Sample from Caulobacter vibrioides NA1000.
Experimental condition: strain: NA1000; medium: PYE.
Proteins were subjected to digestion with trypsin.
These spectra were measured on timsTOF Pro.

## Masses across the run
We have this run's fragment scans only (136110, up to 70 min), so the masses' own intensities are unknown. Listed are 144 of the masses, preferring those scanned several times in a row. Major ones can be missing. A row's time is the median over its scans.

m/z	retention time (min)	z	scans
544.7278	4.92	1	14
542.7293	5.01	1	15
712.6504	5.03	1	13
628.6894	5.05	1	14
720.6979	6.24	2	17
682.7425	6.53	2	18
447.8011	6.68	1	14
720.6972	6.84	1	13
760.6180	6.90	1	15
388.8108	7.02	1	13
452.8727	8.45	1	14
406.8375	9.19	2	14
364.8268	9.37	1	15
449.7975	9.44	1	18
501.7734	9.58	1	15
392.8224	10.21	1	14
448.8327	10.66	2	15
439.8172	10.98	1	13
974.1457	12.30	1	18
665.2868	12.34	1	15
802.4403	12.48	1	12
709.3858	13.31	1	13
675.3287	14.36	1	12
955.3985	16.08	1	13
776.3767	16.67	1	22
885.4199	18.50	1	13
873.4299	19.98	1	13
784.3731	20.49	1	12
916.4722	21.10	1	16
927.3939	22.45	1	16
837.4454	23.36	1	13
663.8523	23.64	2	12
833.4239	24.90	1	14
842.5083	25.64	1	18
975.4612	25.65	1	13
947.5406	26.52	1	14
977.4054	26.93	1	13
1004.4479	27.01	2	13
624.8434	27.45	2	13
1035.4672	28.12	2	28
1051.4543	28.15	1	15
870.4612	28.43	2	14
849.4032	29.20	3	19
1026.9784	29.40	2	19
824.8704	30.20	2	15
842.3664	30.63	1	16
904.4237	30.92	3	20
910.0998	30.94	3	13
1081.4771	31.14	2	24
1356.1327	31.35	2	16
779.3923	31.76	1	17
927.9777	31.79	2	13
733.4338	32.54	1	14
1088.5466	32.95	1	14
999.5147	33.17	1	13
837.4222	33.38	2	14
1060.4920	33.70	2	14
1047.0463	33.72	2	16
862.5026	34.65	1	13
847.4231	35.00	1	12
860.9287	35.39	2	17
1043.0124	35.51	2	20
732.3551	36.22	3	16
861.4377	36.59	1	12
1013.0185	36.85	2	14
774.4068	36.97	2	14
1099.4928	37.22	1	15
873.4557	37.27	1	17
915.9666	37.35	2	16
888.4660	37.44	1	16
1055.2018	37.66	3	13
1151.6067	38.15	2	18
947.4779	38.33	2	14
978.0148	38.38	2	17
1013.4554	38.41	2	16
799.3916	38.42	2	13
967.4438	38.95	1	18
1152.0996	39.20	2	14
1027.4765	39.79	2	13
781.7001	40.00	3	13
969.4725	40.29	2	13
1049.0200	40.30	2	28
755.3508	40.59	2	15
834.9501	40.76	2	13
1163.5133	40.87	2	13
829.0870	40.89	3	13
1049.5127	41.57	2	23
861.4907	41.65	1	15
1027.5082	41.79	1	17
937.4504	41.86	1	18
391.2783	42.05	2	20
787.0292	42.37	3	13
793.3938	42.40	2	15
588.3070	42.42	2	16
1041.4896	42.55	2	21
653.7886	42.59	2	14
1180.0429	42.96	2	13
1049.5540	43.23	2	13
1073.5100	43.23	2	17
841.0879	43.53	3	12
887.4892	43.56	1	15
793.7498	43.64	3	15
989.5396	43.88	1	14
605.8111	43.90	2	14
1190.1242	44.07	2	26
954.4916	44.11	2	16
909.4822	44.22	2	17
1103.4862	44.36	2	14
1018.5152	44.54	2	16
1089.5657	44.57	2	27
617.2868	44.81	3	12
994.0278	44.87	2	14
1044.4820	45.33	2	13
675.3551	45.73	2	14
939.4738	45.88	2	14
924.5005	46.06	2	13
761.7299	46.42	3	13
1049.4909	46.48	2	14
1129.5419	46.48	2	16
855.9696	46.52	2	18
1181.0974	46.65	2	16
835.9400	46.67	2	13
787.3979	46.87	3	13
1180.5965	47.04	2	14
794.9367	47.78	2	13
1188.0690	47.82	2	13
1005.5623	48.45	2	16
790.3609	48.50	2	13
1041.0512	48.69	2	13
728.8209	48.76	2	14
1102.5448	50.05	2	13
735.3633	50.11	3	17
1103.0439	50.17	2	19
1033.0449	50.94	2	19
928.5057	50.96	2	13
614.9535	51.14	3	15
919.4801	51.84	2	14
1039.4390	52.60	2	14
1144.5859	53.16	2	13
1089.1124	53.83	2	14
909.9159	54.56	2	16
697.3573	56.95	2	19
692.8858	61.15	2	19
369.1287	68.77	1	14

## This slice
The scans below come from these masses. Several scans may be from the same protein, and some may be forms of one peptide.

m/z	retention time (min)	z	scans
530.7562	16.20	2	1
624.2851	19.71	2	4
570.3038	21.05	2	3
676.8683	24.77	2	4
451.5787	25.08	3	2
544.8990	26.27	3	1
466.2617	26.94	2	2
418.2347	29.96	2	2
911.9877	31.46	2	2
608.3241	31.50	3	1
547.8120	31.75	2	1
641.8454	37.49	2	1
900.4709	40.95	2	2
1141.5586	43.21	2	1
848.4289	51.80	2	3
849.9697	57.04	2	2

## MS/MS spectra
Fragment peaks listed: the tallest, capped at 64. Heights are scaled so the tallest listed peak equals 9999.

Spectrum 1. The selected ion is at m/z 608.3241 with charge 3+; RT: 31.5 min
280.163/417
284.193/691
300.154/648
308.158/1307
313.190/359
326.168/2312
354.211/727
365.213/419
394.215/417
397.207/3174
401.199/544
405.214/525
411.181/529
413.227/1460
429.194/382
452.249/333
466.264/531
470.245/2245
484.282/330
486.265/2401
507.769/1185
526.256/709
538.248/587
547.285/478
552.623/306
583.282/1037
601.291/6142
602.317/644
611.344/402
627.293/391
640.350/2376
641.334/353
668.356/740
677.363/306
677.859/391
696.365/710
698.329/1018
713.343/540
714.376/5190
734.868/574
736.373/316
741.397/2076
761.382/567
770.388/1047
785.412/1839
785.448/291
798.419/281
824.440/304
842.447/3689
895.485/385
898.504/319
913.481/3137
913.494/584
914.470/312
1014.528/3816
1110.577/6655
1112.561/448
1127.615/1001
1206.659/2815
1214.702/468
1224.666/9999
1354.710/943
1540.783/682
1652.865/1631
Best candidate: AVLADEPLTATTGIGHTR, 0.99
Source protein: Glutamine--fructose-6-phosphate aminotransferase [isomerizing] (glmS, Q9ABV2)
Peak annotations:
m/z 284.193: b3
m/z 300.154: internal-LAD
m/z 413.227: y3
m/z 429.194: internal-LADE
m/z 452.249: b5-18
m/z 470.245: y4
m/z 507.769: y10^2+
m/z 602.317: precursor-18^3+
m/z 640.350: y6
m/z 668.356: y13-18^2+
m/z 677.363: y13^2+
m/z 677.859: y13^2+ iso1
m/z 734.868: y14^2+
m/z 741.397: y7
m/z 761.382: y15-18^2+
m/z 770.388: y15^2+
m/z 824.440: y8-18
m/z 842.447: y8
m/z 913.481: y9
m/z 1014.528: y10
m/z 1110.577: y11-17
m/z 1127.615: y11
m/z 1206.659: y12-18
m/z 1224.666: y12
m/z 1652.865: y16

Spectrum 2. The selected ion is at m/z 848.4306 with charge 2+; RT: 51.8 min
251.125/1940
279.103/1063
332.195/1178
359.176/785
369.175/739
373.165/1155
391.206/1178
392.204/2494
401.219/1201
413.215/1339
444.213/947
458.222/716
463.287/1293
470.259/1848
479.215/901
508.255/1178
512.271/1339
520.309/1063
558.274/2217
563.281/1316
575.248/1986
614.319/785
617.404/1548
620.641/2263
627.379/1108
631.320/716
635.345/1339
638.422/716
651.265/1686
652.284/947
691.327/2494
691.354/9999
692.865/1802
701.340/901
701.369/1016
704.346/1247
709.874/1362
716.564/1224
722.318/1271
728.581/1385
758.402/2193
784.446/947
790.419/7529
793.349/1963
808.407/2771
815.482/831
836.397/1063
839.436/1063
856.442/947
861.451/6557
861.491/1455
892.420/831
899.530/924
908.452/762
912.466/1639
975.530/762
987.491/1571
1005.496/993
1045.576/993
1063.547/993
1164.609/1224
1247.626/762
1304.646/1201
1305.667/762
Best candidate: MFLGSDALAVGPFTNR, 0.90
Source protein: Glutamine--fructose-6-phosphate aminotransferase [isomerizing] (glmS, Q9ABV2)
Peak annotations:
m/z 251.125: a2
m/z 392.204: b3
m/z 401.219: internal-VGPF
m/z 691.354: y6
m/z 722.318: b7
m/z 790.419: y7
m/z 839.436: precursor-18^2+
m/z 861.451: y8
m/z 987.491: b10-18
m/z 1005.496: b10
m/z 1045.576: y10
m/z 1247.626: y12
m/z 1304.646: y13

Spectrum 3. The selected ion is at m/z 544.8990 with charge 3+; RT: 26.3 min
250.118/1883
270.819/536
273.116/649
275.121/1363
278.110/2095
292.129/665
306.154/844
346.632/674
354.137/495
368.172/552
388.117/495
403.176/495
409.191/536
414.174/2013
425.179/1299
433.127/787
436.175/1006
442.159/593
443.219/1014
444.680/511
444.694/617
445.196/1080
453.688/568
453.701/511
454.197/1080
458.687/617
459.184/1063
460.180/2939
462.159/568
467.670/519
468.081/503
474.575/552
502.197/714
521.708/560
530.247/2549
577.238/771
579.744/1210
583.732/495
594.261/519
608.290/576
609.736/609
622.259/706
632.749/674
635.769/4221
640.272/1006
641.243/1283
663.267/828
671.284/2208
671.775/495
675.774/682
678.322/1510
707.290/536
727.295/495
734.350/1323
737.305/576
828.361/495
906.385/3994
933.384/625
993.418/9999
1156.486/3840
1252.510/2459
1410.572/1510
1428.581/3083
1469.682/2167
Best candidate: GFSANYSGDGFSHMR, 0.99
Source protein: Ubiquinol oxidase subunit 2 (qoxA, A0A0H3C994)
Peak annotations:
m/z 273.116: internal-SAN
m/z 292.129: b3
m/z 306.154: y2
m/z 425.179: y7^2+
m/z 443.219: y3
m/z 444.694: y8-18^2+
m/z 453.701: y8^2+
m/z 460.180: b5-17
m/z 530.247: y4
m/z 622.259: b6-18
m/z 635.769: y11^2+
m/z 640.272: b6
m/z 671.284: y12^2+
m/z 727.295: b7
m/z 734.350: y6
m/z 906.385: y8
m/z 993.418: y9
m/z 1156.486: y10
m/z 1252.510: y11-18
m/z 1410.572: y13-18
m/z 1428.581: y13

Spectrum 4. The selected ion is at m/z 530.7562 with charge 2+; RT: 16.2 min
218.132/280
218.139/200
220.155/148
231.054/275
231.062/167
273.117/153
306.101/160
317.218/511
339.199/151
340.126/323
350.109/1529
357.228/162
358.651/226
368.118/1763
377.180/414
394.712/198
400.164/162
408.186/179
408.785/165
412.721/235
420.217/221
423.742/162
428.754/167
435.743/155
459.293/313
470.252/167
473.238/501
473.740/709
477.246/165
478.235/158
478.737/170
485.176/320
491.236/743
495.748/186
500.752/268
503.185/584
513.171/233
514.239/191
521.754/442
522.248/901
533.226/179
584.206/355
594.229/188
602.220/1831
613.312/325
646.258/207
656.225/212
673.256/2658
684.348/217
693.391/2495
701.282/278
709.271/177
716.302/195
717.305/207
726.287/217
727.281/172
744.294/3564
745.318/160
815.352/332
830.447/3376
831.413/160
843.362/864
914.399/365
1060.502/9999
Best candidate: DDHYAAAVAK, 0.99
Source protein: prephenate dehydrogenase (CCNA_02307, A0A0H3CA35)
Peak annotations:
m/z 231.062: b2
m/z 317.218: y3
m/z 340.126: a3
m/z 350.109: b3-18
m/z 368.118: b3
m/z 377.180: internal-YAAA
m/z 459.293: y5
m/z 473.238: y9^2+
m/z 513.171: b4-18
m/z 521.754: precursor-18^2+
m/z 522.248: precursor-17^2+
m/z 584.206: b5-18
m/z 602.220: b5
m/z 673.256: b6
m/z 693.391: y7
m/z 716.302: a7
m/z 726.287: b7-18
m/z 744.294: b7
m/z 830.447: y8
m/z 843.362: b8
m/z 914.399: b9
m/z 1060.502: precursor

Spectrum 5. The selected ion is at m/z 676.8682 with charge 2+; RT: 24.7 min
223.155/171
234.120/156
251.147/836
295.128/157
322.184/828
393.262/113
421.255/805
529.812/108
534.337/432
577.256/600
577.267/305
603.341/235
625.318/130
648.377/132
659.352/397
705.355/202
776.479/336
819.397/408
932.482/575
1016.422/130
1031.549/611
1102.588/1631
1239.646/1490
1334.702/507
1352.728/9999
Best candidate: LHAVINKPGQFE, 0.99
Source protein: Ubiquinol oxidase subunit 2 (qoxA, A0A0H3C994)
Peak annotations:
m/z 223.155: a2
m/z 251.147: b2
m/z 295.128: y2
m/z 322.184: b3
m/z 393.262: a4
m/z 421.255: b4
m/z 529.812: b10^2+
m/z 534.337: b5
m/z 603.341: b11^2+
m/z 648.377: b6
m/z 705.355: y6
m/z 776.479: b7
m/z 819.397: y7
m/z 932.482: y8
m/z 1031.549: y9
m/z 1102.588: y10
m/z 1239.646: y11
m/z 1352.728: precursor

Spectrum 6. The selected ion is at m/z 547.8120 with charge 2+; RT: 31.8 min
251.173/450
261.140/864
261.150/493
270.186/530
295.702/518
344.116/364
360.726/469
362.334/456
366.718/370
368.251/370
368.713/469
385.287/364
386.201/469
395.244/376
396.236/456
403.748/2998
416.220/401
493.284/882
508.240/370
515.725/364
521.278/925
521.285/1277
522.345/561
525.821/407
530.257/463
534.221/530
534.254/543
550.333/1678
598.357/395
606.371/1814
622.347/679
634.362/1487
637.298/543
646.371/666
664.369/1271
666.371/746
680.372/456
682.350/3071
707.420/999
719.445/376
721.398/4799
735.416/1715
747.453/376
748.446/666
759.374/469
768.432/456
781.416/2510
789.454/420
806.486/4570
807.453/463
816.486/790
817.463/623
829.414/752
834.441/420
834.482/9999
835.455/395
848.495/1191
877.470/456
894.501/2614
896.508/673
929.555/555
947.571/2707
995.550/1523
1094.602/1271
Best candidate: VTLVHNGIIE, 0.99
Source protein: Glutamine--fructose-6-phosphate aminotransferase [isomerizing] (glmS, Q9ABV2)
Peak annotations:
m/z 261.140: y2
m/z 550.333: b5
m/z 646.371: b6-18
m/z 664.369: b6
m/z 682.350: y6
m/z 721.398: b7
m/z 781.416: y7
m/z 806.486: a8
m/z 834.482: b8
m/z 877.470: y8-17
m/z 894.501: y8
m/z 929.555: b9-18
m/z 947.571: b9
m/z 995.550: y9

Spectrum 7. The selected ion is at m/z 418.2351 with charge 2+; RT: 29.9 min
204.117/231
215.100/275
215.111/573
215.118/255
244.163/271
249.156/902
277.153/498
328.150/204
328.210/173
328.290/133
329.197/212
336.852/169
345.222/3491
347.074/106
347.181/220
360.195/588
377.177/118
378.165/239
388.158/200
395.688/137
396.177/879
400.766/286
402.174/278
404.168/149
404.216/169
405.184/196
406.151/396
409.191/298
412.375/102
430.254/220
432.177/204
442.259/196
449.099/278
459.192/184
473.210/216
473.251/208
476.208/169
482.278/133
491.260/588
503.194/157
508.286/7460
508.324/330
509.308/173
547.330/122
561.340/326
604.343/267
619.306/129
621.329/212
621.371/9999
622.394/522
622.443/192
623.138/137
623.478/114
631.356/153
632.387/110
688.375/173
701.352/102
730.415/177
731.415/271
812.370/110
Best candidate: DVLYLGR, 0.90
Source protein: Glutamine--fructose-6-phosphate aminotransferase [isomerizing] (glmS, Q9ABV2)
Peak annotations:
m/z 215.100: b2
m/z 215.111: y2-17
m/z 277.153: internal-LY
m/z 345.222: y3
m/z 491.260: b4
m/z 508.286: y4
m/z 604.343: b5
m/z 621.371: y5

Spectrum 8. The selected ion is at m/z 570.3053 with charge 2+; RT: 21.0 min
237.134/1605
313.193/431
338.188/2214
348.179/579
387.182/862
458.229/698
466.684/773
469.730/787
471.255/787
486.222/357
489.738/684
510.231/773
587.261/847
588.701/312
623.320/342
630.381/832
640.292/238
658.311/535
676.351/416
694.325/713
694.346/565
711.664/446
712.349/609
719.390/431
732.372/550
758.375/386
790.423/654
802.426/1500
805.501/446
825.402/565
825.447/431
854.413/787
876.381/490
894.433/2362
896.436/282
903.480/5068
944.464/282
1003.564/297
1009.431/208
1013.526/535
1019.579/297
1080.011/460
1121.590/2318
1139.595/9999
Best candidate: HVTGDIAEAVK, 0.99
Source protein: prephenate dehydrogenase (CCNA_02307, A0A0H3CA35)
Peak annotations:
m/z 237.134: b2
m/z 338.188: b3
m/z 510.231: b5
m/z 623.320: b6
m/z 630.381: y6
m/z 676.351: b7-18
m/z 694.346: b7
m/z 802.426: y8
m/z 894.433: b9
m/z 903.480: y9

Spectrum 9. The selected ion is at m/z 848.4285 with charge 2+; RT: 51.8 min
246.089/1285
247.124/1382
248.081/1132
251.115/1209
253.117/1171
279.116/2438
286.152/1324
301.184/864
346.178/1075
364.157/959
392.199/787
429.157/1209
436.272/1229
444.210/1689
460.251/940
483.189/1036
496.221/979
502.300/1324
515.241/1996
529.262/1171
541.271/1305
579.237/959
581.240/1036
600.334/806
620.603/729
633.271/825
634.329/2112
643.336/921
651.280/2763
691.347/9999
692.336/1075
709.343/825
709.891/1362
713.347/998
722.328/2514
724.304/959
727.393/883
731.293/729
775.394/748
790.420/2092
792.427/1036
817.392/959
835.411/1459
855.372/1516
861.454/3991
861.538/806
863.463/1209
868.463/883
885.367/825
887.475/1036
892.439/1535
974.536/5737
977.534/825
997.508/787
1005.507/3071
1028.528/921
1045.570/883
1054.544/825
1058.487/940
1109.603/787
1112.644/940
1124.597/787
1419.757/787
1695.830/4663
The same precursor as scan 2 and at about the same time. Recurring here: that scan's b3, b10, y6, y7, y8 and y10.
Best candidate: MFLGSDALAVGPFTNR, 0.99
Source protein: Glutamine--fructose-6-phosphate aminotransferase [isomerizing] (glmS, Q9ABV2)
Peak annotations:
m/z 279.116: b2
m/z 346.178: internal-PFT
m/z 392.199: b3
m/z 633.271: b6-18
m/z 634.329: y5
m/z 651.280: b6
m/z 691.347: y6
m/z 790.420: y7
m/z 817.392: b8-18
m/z 835.411: b8
m/z 861.454: y8
m/z 974.536: y9
m/z 1005.507: b10
m/z 1045.570: y10

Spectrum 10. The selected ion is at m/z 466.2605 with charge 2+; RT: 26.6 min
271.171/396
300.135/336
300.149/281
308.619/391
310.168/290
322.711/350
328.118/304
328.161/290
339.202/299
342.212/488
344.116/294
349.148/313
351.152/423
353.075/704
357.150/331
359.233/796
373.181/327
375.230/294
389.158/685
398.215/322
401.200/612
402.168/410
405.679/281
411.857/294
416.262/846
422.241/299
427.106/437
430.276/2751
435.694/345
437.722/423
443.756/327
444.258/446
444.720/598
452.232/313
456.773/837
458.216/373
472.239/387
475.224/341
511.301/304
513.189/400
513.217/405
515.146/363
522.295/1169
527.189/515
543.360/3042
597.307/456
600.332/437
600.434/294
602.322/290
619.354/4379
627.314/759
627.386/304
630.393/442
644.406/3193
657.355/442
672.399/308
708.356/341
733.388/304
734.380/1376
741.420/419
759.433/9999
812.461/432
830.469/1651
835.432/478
Best candidate: TADTLAALR, 0.99
Source protein: Glutamine--fructose-6-phosphate aminotransferase [isomerizing] (glmS, Q9ABV2)
Peak annotations:
m/z 322.711: y6^2+
m/z 342.212: y3-17
m/z 401.200: internal-ADTL
m/z 430.276: y4
m/z 543.360: y5
m/z 627.386: y6-17
m/z 644.406: y6
m/z 741.420: y7-18
m/z 759.433: y7
m/z 812.461: y8-18
m/z 830.469: y8

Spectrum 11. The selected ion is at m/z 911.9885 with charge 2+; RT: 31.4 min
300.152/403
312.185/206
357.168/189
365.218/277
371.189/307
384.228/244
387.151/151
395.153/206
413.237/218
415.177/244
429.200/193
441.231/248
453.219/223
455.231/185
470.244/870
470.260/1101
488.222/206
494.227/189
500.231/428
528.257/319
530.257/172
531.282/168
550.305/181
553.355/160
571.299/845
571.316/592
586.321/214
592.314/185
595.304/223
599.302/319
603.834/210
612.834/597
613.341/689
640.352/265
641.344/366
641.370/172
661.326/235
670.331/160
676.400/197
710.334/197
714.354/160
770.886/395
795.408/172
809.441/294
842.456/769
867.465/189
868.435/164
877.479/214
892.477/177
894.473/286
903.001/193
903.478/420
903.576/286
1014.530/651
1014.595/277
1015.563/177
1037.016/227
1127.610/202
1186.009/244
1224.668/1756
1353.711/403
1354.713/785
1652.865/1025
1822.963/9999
Same neutral mass as scan 1, at another charge and at about the same time. The peaks in common include scan 1's y4, y6, y8, y10, y11, y12 and y16.
Best candidate: AVLADEPLTATTGIGHTR, 0.90
Source protein: Glutamine--fructose-6-phosphate aminotransferase [isomerizing] (glmS, Q9ABV2)
Peak annotations:
m/z 300.152: internal-LAD
m/z 429.200: internal-LADE
m/z 441.231: internal-EPLT
m/z 453.219: y4-17
m/z 470.244: y4
m/z 470.260: b5
m/z 599.302: b6
m/z 603.834: y12-18^2+
m/z 612.834: y12^2+
m/z 613.341: y12^2+ iso1
m/z 640.352: y6
m/z 809.441: b8
m/z 842.456: y8
m/z 867.465: y17-18^2+
m/z 892.477: b9-18
m/z 903.478: precursor-17^2+
m/z 1014.530: y10
m/z 1127.610: y11
m/z 1224.668: y12
m/z 1353.711: b14
m/z 1652.865: y16
m/z 1822.963: precursor

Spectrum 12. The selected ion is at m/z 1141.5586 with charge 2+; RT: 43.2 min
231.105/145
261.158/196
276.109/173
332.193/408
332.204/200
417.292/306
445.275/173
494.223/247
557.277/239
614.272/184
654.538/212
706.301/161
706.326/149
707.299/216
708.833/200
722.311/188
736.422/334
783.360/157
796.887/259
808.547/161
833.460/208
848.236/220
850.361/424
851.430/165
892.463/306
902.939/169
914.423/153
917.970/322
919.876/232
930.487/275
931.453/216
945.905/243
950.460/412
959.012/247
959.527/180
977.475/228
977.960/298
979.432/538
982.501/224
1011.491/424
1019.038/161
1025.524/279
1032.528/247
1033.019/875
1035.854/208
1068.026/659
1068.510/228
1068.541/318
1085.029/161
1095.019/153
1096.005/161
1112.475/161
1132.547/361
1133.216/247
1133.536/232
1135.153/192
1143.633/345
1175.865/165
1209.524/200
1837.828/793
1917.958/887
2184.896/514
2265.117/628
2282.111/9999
Best candidate: IFAIPGHPIAGTEQSGPDAGFAE, 0.99
Source protein: prephenate dehydrogenase (CCNA_02307, A0A0H3CA35)
Peak annotations:
m/z 261.158: b2
m/z 332.193: b3
m/z 445.275: b4
m/z 494.223: y5
m/z 706.301: y7
m/z 736.422: b7
m/z 833.460: b8
m/z 850.361: y9
m/z 950.460: b20-17^2+
m/z 1011.491: y21^2+
m/z 1032.528: b21^2+
m/z 1068.026: b22^2+
m/z 1085.029: y22^2+
m/z 1132.547: precursor-18^2+
m/z 1837.828: y19
m/z 2282.111: precursor

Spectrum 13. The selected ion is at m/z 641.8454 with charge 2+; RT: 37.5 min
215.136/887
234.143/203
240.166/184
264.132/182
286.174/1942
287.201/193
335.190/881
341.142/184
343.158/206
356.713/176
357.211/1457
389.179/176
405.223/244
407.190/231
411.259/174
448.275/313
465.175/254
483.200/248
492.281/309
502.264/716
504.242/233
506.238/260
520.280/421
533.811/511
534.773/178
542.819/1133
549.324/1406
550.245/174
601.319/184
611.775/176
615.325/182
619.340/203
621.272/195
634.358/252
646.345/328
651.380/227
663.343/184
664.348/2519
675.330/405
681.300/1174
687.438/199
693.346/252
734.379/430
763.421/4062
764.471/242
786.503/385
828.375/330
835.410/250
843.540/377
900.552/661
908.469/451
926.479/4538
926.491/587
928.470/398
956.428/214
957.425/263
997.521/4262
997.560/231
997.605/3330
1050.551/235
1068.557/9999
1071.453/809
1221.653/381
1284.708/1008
Best candidate: TIAAYVDTLTSK, 0.99
Source protein: Glutamine--fructose-6-phosphate aminotransferase [isomerizing] (glmS, Q9ABV2)
Peak annotations:
m/z 215.136: b2
m/z 234.143: y2
m/z 286.174: b3
m/z 335.190: y3
m/z 357.211: b4
m/z 448.275: y4
m/z 492.281: a5
m/z 502.264: b5-18
m/z 520.280: b5
m/z 534.773: y10^2+
m/z 549.324: y5
m/z 601.319: b6-18
m/z 619.340: b6
m/z 646.345: y6-18
m/z 664.348: y6
m/z 734.379: b7
m/z 763.421: y7
m/z 835.410: b8
m/z 908.469: y8-18
m/z 926.479: y8
m/z 997.521: y9
m/z 1050.551: y10-18
m/z 1068.557: y10

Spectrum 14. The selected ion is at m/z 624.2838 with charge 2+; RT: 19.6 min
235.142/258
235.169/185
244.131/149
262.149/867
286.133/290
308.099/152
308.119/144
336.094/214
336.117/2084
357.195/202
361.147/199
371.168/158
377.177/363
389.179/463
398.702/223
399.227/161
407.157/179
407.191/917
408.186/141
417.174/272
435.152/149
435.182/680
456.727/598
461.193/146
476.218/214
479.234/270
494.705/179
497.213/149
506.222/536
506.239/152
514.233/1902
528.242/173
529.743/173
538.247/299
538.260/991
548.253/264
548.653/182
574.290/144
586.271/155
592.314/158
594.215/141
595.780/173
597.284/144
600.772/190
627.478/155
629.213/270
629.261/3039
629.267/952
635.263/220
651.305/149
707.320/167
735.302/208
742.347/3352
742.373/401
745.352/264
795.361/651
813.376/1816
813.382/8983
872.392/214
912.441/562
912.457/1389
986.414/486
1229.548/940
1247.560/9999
Best candidate: GDYVALDHDSR, 0.99
Source protein: Glutamine--fructose-6-phosphate aminotransferase [isomerizing] (glmS, Q9ABV2)
Peak annotations:
m/z 262.149: y2
m/z 308.119: a3
m/z 336.117: b3
m/z 377.177: y3
m/z 407.191: y7^2+
m/z 417.174: b4-18
m/z 435.182: b4
m/z 456.727: y8^2+
m/z 497.213: y4-17
m/z 506.222: b5
m/z 514.233: y4
m/z 529.743: y9-17^2+
m/z 538.260: y9^2+
m/z 595.780: y10^2+
m/z 629.261: y5
m/z 742.347: y6
m/z 795.361: y7-18
m/z 813.382: y7
m/z 912.457: y8
m/z 986.414: b9
m/z 1247.560: precursor

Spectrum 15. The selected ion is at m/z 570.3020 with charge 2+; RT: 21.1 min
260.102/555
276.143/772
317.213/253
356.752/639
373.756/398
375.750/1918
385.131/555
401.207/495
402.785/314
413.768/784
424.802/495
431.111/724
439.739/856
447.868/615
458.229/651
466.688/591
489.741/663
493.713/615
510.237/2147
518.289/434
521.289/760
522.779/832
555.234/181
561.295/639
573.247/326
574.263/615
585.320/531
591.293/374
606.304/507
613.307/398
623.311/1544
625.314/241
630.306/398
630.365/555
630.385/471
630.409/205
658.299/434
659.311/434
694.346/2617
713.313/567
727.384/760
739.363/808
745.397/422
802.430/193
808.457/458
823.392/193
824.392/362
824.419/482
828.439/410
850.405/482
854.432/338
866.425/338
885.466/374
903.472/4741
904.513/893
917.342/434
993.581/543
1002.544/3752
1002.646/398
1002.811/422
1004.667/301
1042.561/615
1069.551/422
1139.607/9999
The same precursor as scan 8 and at about the same time. Recurring here: that scan's b5, b6, b7, y6, y8 and y9.
Best candidate: HVTGDIAEAVK, 0.99
Source protein: prephenate dehydrogenase (CCNA_02307, A0A0H3CA35)
Peak annotations:
m/z 317.213: y3
m/z 510.237: b5
m/z 561.295: precursor-18^2+
m/z 623.311: b6
m/z 630.385: y6
m/z 694.346: b7
m/z 727.384: y7-18
m/z 745.397: y7
m/z 802.430: y8
m/z 823.392: b8
m/z 885.466: y9-18
m/z 903.472: y9
m/z 1002.544: y10
m/z 1139.607: precursor

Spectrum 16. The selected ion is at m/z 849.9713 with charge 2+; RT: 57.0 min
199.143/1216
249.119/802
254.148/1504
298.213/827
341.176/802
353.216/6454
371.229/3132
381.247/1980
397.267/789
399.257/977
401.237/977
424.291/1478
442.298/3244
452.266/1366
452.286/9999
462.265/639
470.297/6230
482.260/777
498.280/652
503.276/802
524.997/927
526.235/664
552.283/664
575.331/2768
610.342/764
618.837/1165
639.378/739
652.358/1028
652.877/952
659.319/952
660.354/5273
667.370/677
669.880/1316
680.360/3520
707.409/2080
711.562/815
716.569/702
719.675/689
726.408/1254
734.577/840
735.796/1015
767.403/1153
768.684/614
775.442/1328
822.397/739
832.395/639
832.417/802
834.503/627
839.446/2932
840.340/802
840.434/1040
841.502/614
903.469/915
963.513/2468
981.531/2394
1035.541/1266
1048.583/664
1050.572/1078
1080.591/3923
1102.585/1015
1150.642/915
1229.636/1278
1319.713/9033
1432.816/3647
Best candidate: VVVTAPASDPLVSTLVM, 0.90
Source protein: Glutamine--fructose-6-phosphate aminotransferase [isomerizing] (glmS, Q9ABV2)
Peak annotations:
m/z 199.143: b2
m/z 298.213: b3
m/z 371.229: internal-VVTA
m/z 381.247: b4-18
m/z 399.257: b4
m/z 401.237: internal-LVST
m/z 442.298: a5
m/z 452.286: b5-18
m/z 470.297: b5
m/z 707.409: b8-18
m/z 840.434: b9
m/z 1050.572: b11
m/z 1229.636: y12
m/z 1319.713: b14-18
m/z 1432.816: b15-18

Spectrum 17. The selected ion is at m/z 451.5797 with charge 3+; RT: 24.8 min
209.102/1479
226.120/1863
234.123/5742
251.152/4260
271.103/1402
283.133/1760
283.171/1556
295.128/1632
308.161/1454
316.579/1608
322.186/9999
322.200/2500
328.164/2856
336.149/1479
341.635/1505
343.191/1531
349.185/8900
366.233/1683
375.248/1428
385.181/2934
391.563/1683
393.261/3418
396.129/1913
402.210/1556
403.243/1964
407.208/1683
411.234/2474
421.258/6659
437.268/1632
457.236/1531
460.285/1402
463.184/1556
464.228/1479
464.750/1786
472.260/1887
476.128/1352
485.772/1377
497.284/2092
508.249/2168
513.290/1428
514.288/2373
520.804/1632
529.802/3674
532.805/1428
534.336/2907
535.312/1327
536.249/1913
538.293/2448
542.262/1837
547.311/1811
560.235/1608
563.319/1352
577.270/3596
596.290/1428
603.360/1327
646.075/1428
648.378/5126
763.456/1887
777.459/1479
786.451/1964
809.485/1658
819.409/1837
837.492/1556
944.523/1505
Same neutral mass as scan 5, at another charge and at about the same time. Recurring here: that scan's b2, b3, b4, b5, b6, b10^2+, y2 and y7.
Best candidate: LHAVINKPGQFE, 0.99
Source protein: Ubiquinol oxidase subunit 2 (qoxA, A0A0H3C994)
Peak annotations:
m/z 251.152: b2
m/z 295.128: y2
m/z 322.186: b3
m/z 393.261: a4
m/z 403.243: b4-18
m/z 411.234: internal-KPGQ
m/z 421.258: b4
m/z 437.268: b8^2+
m/z 463.184: y4-17
m/z 520.804: b10-18^2+
m/z 529.802: b10^2+
m/z 534.336: b5
m/z 560.235: y5-17
m/z 577.270: y5
m/z 648.378: b6
m/z 819.409: y7

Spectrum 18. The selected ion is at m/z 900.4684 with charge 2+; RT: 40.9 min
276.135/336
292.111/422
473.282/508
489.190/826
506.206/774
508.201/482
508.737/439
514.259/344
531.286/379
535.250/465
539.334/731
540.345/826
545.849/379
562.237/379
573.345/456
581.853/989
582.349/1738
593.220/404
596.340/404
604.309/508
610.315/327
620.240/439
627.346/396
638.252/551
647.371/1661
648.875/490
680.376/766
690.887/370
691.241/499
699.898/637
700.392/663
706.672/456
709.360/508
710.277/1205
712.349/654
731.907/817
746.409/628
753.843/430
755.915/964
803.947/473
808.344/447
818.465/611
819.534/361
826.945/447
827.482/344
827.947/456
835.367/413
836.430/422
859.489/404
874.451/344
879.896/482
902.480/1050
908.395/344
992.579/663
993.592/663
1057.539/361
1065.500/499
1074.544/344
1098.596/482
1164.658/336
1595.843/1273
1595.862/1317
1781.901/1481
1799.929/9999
Best candidate: TPALRPGSLVVAMSQSGE, 0.99
Source protein: Glutamine--fructose-6-phosphate aminotransferase [isomerizing] (glmS, Q9ABV2)
Peak annotations:
m/z 292.111: y3
m/z 489.190: y5-18
m/z 539.334: b5
m/z 573.345: b12-17^2+
m/z 581.853: b12^2+
m/z 620.240: y6-18
m/z 638.252: y6
m/z 647.371: b13^2+
m/z 690.887: b14^2+
m/z 709.360: y14^2+
m/z 746.409: b15-17^2+
m/z 808.344: y8
m/z 826.945: b17^2+
m/z 992.579: b10
m/z 1595.862: b16
m/z 1799.929: precursor

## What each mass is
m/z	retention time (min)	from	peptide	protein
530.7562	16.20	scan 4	DDHYAAAVAK	prephenate dehydrogenase (A0A0H3CA35)
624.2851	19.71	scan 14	GDYVALDHDSR	glmS
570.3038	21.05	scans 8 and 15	HVTGDIAEAVK	prephenate dehydrogenase (A0A0H3CA35)
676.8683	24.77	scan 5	LHAVINKPGQFE	qoxA
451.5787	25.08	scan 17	LHAVINKPGQFE	qoxA
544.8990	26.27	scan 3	GFSANYSGDGFSHMR	qoxA
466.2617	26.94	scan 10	TADTLAALR	glmS
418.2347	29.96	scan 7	DVLYLGR	glmS
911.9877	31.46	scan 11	AVLADEPLTATTGIGHTR	glmS
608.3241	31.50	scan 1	AVLADEPLTATTGIGHTR	glmS
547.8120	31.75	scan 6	VTLVHNGIIE	glmS
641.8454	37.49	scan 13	TIAAYVDTLTSK	glmS
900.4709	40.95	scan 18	TPALRPGSLVVAMSQSGE	glmS
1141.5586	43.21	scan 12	IFAIPGHPIAGTEQSGPDAGFAE	prephenate dehydrogenase (A0A0H3CA35)
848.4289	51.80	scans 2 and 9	MFLGSDALAVGPFTNR	glmS
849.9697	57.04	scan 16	VVVTAPASDPLVSTLVM	glmS

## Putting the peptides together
- Scans 1, 2, 6, 7, 9, 10, 11, 13, 14, 16 and 18: 9 peptides of Glutamine--fructose-6-phosphate aminotransferase [isomerizing] (glmS, Q9ABV2). These scans cover residues 56-73, 93-102, 187-202, 209-219, 266-277, 331-357, 463-469 and 558-574 of its 606 residues.
- Scans 3, 5 and 17: 2 peptides of Ubiquinol oxidase subunit 2 (qoxA, A0A0H3C994). These scans cover residues 205-231 of its 353 residues.
- Scans 4, 8, 12 and 15: 3 peptides of prephenate dehydrogenase (CCNA_02307, A0A0H3CA35). These scans cover residues 57-67, 120-142 and 158-167 of its 312 residues.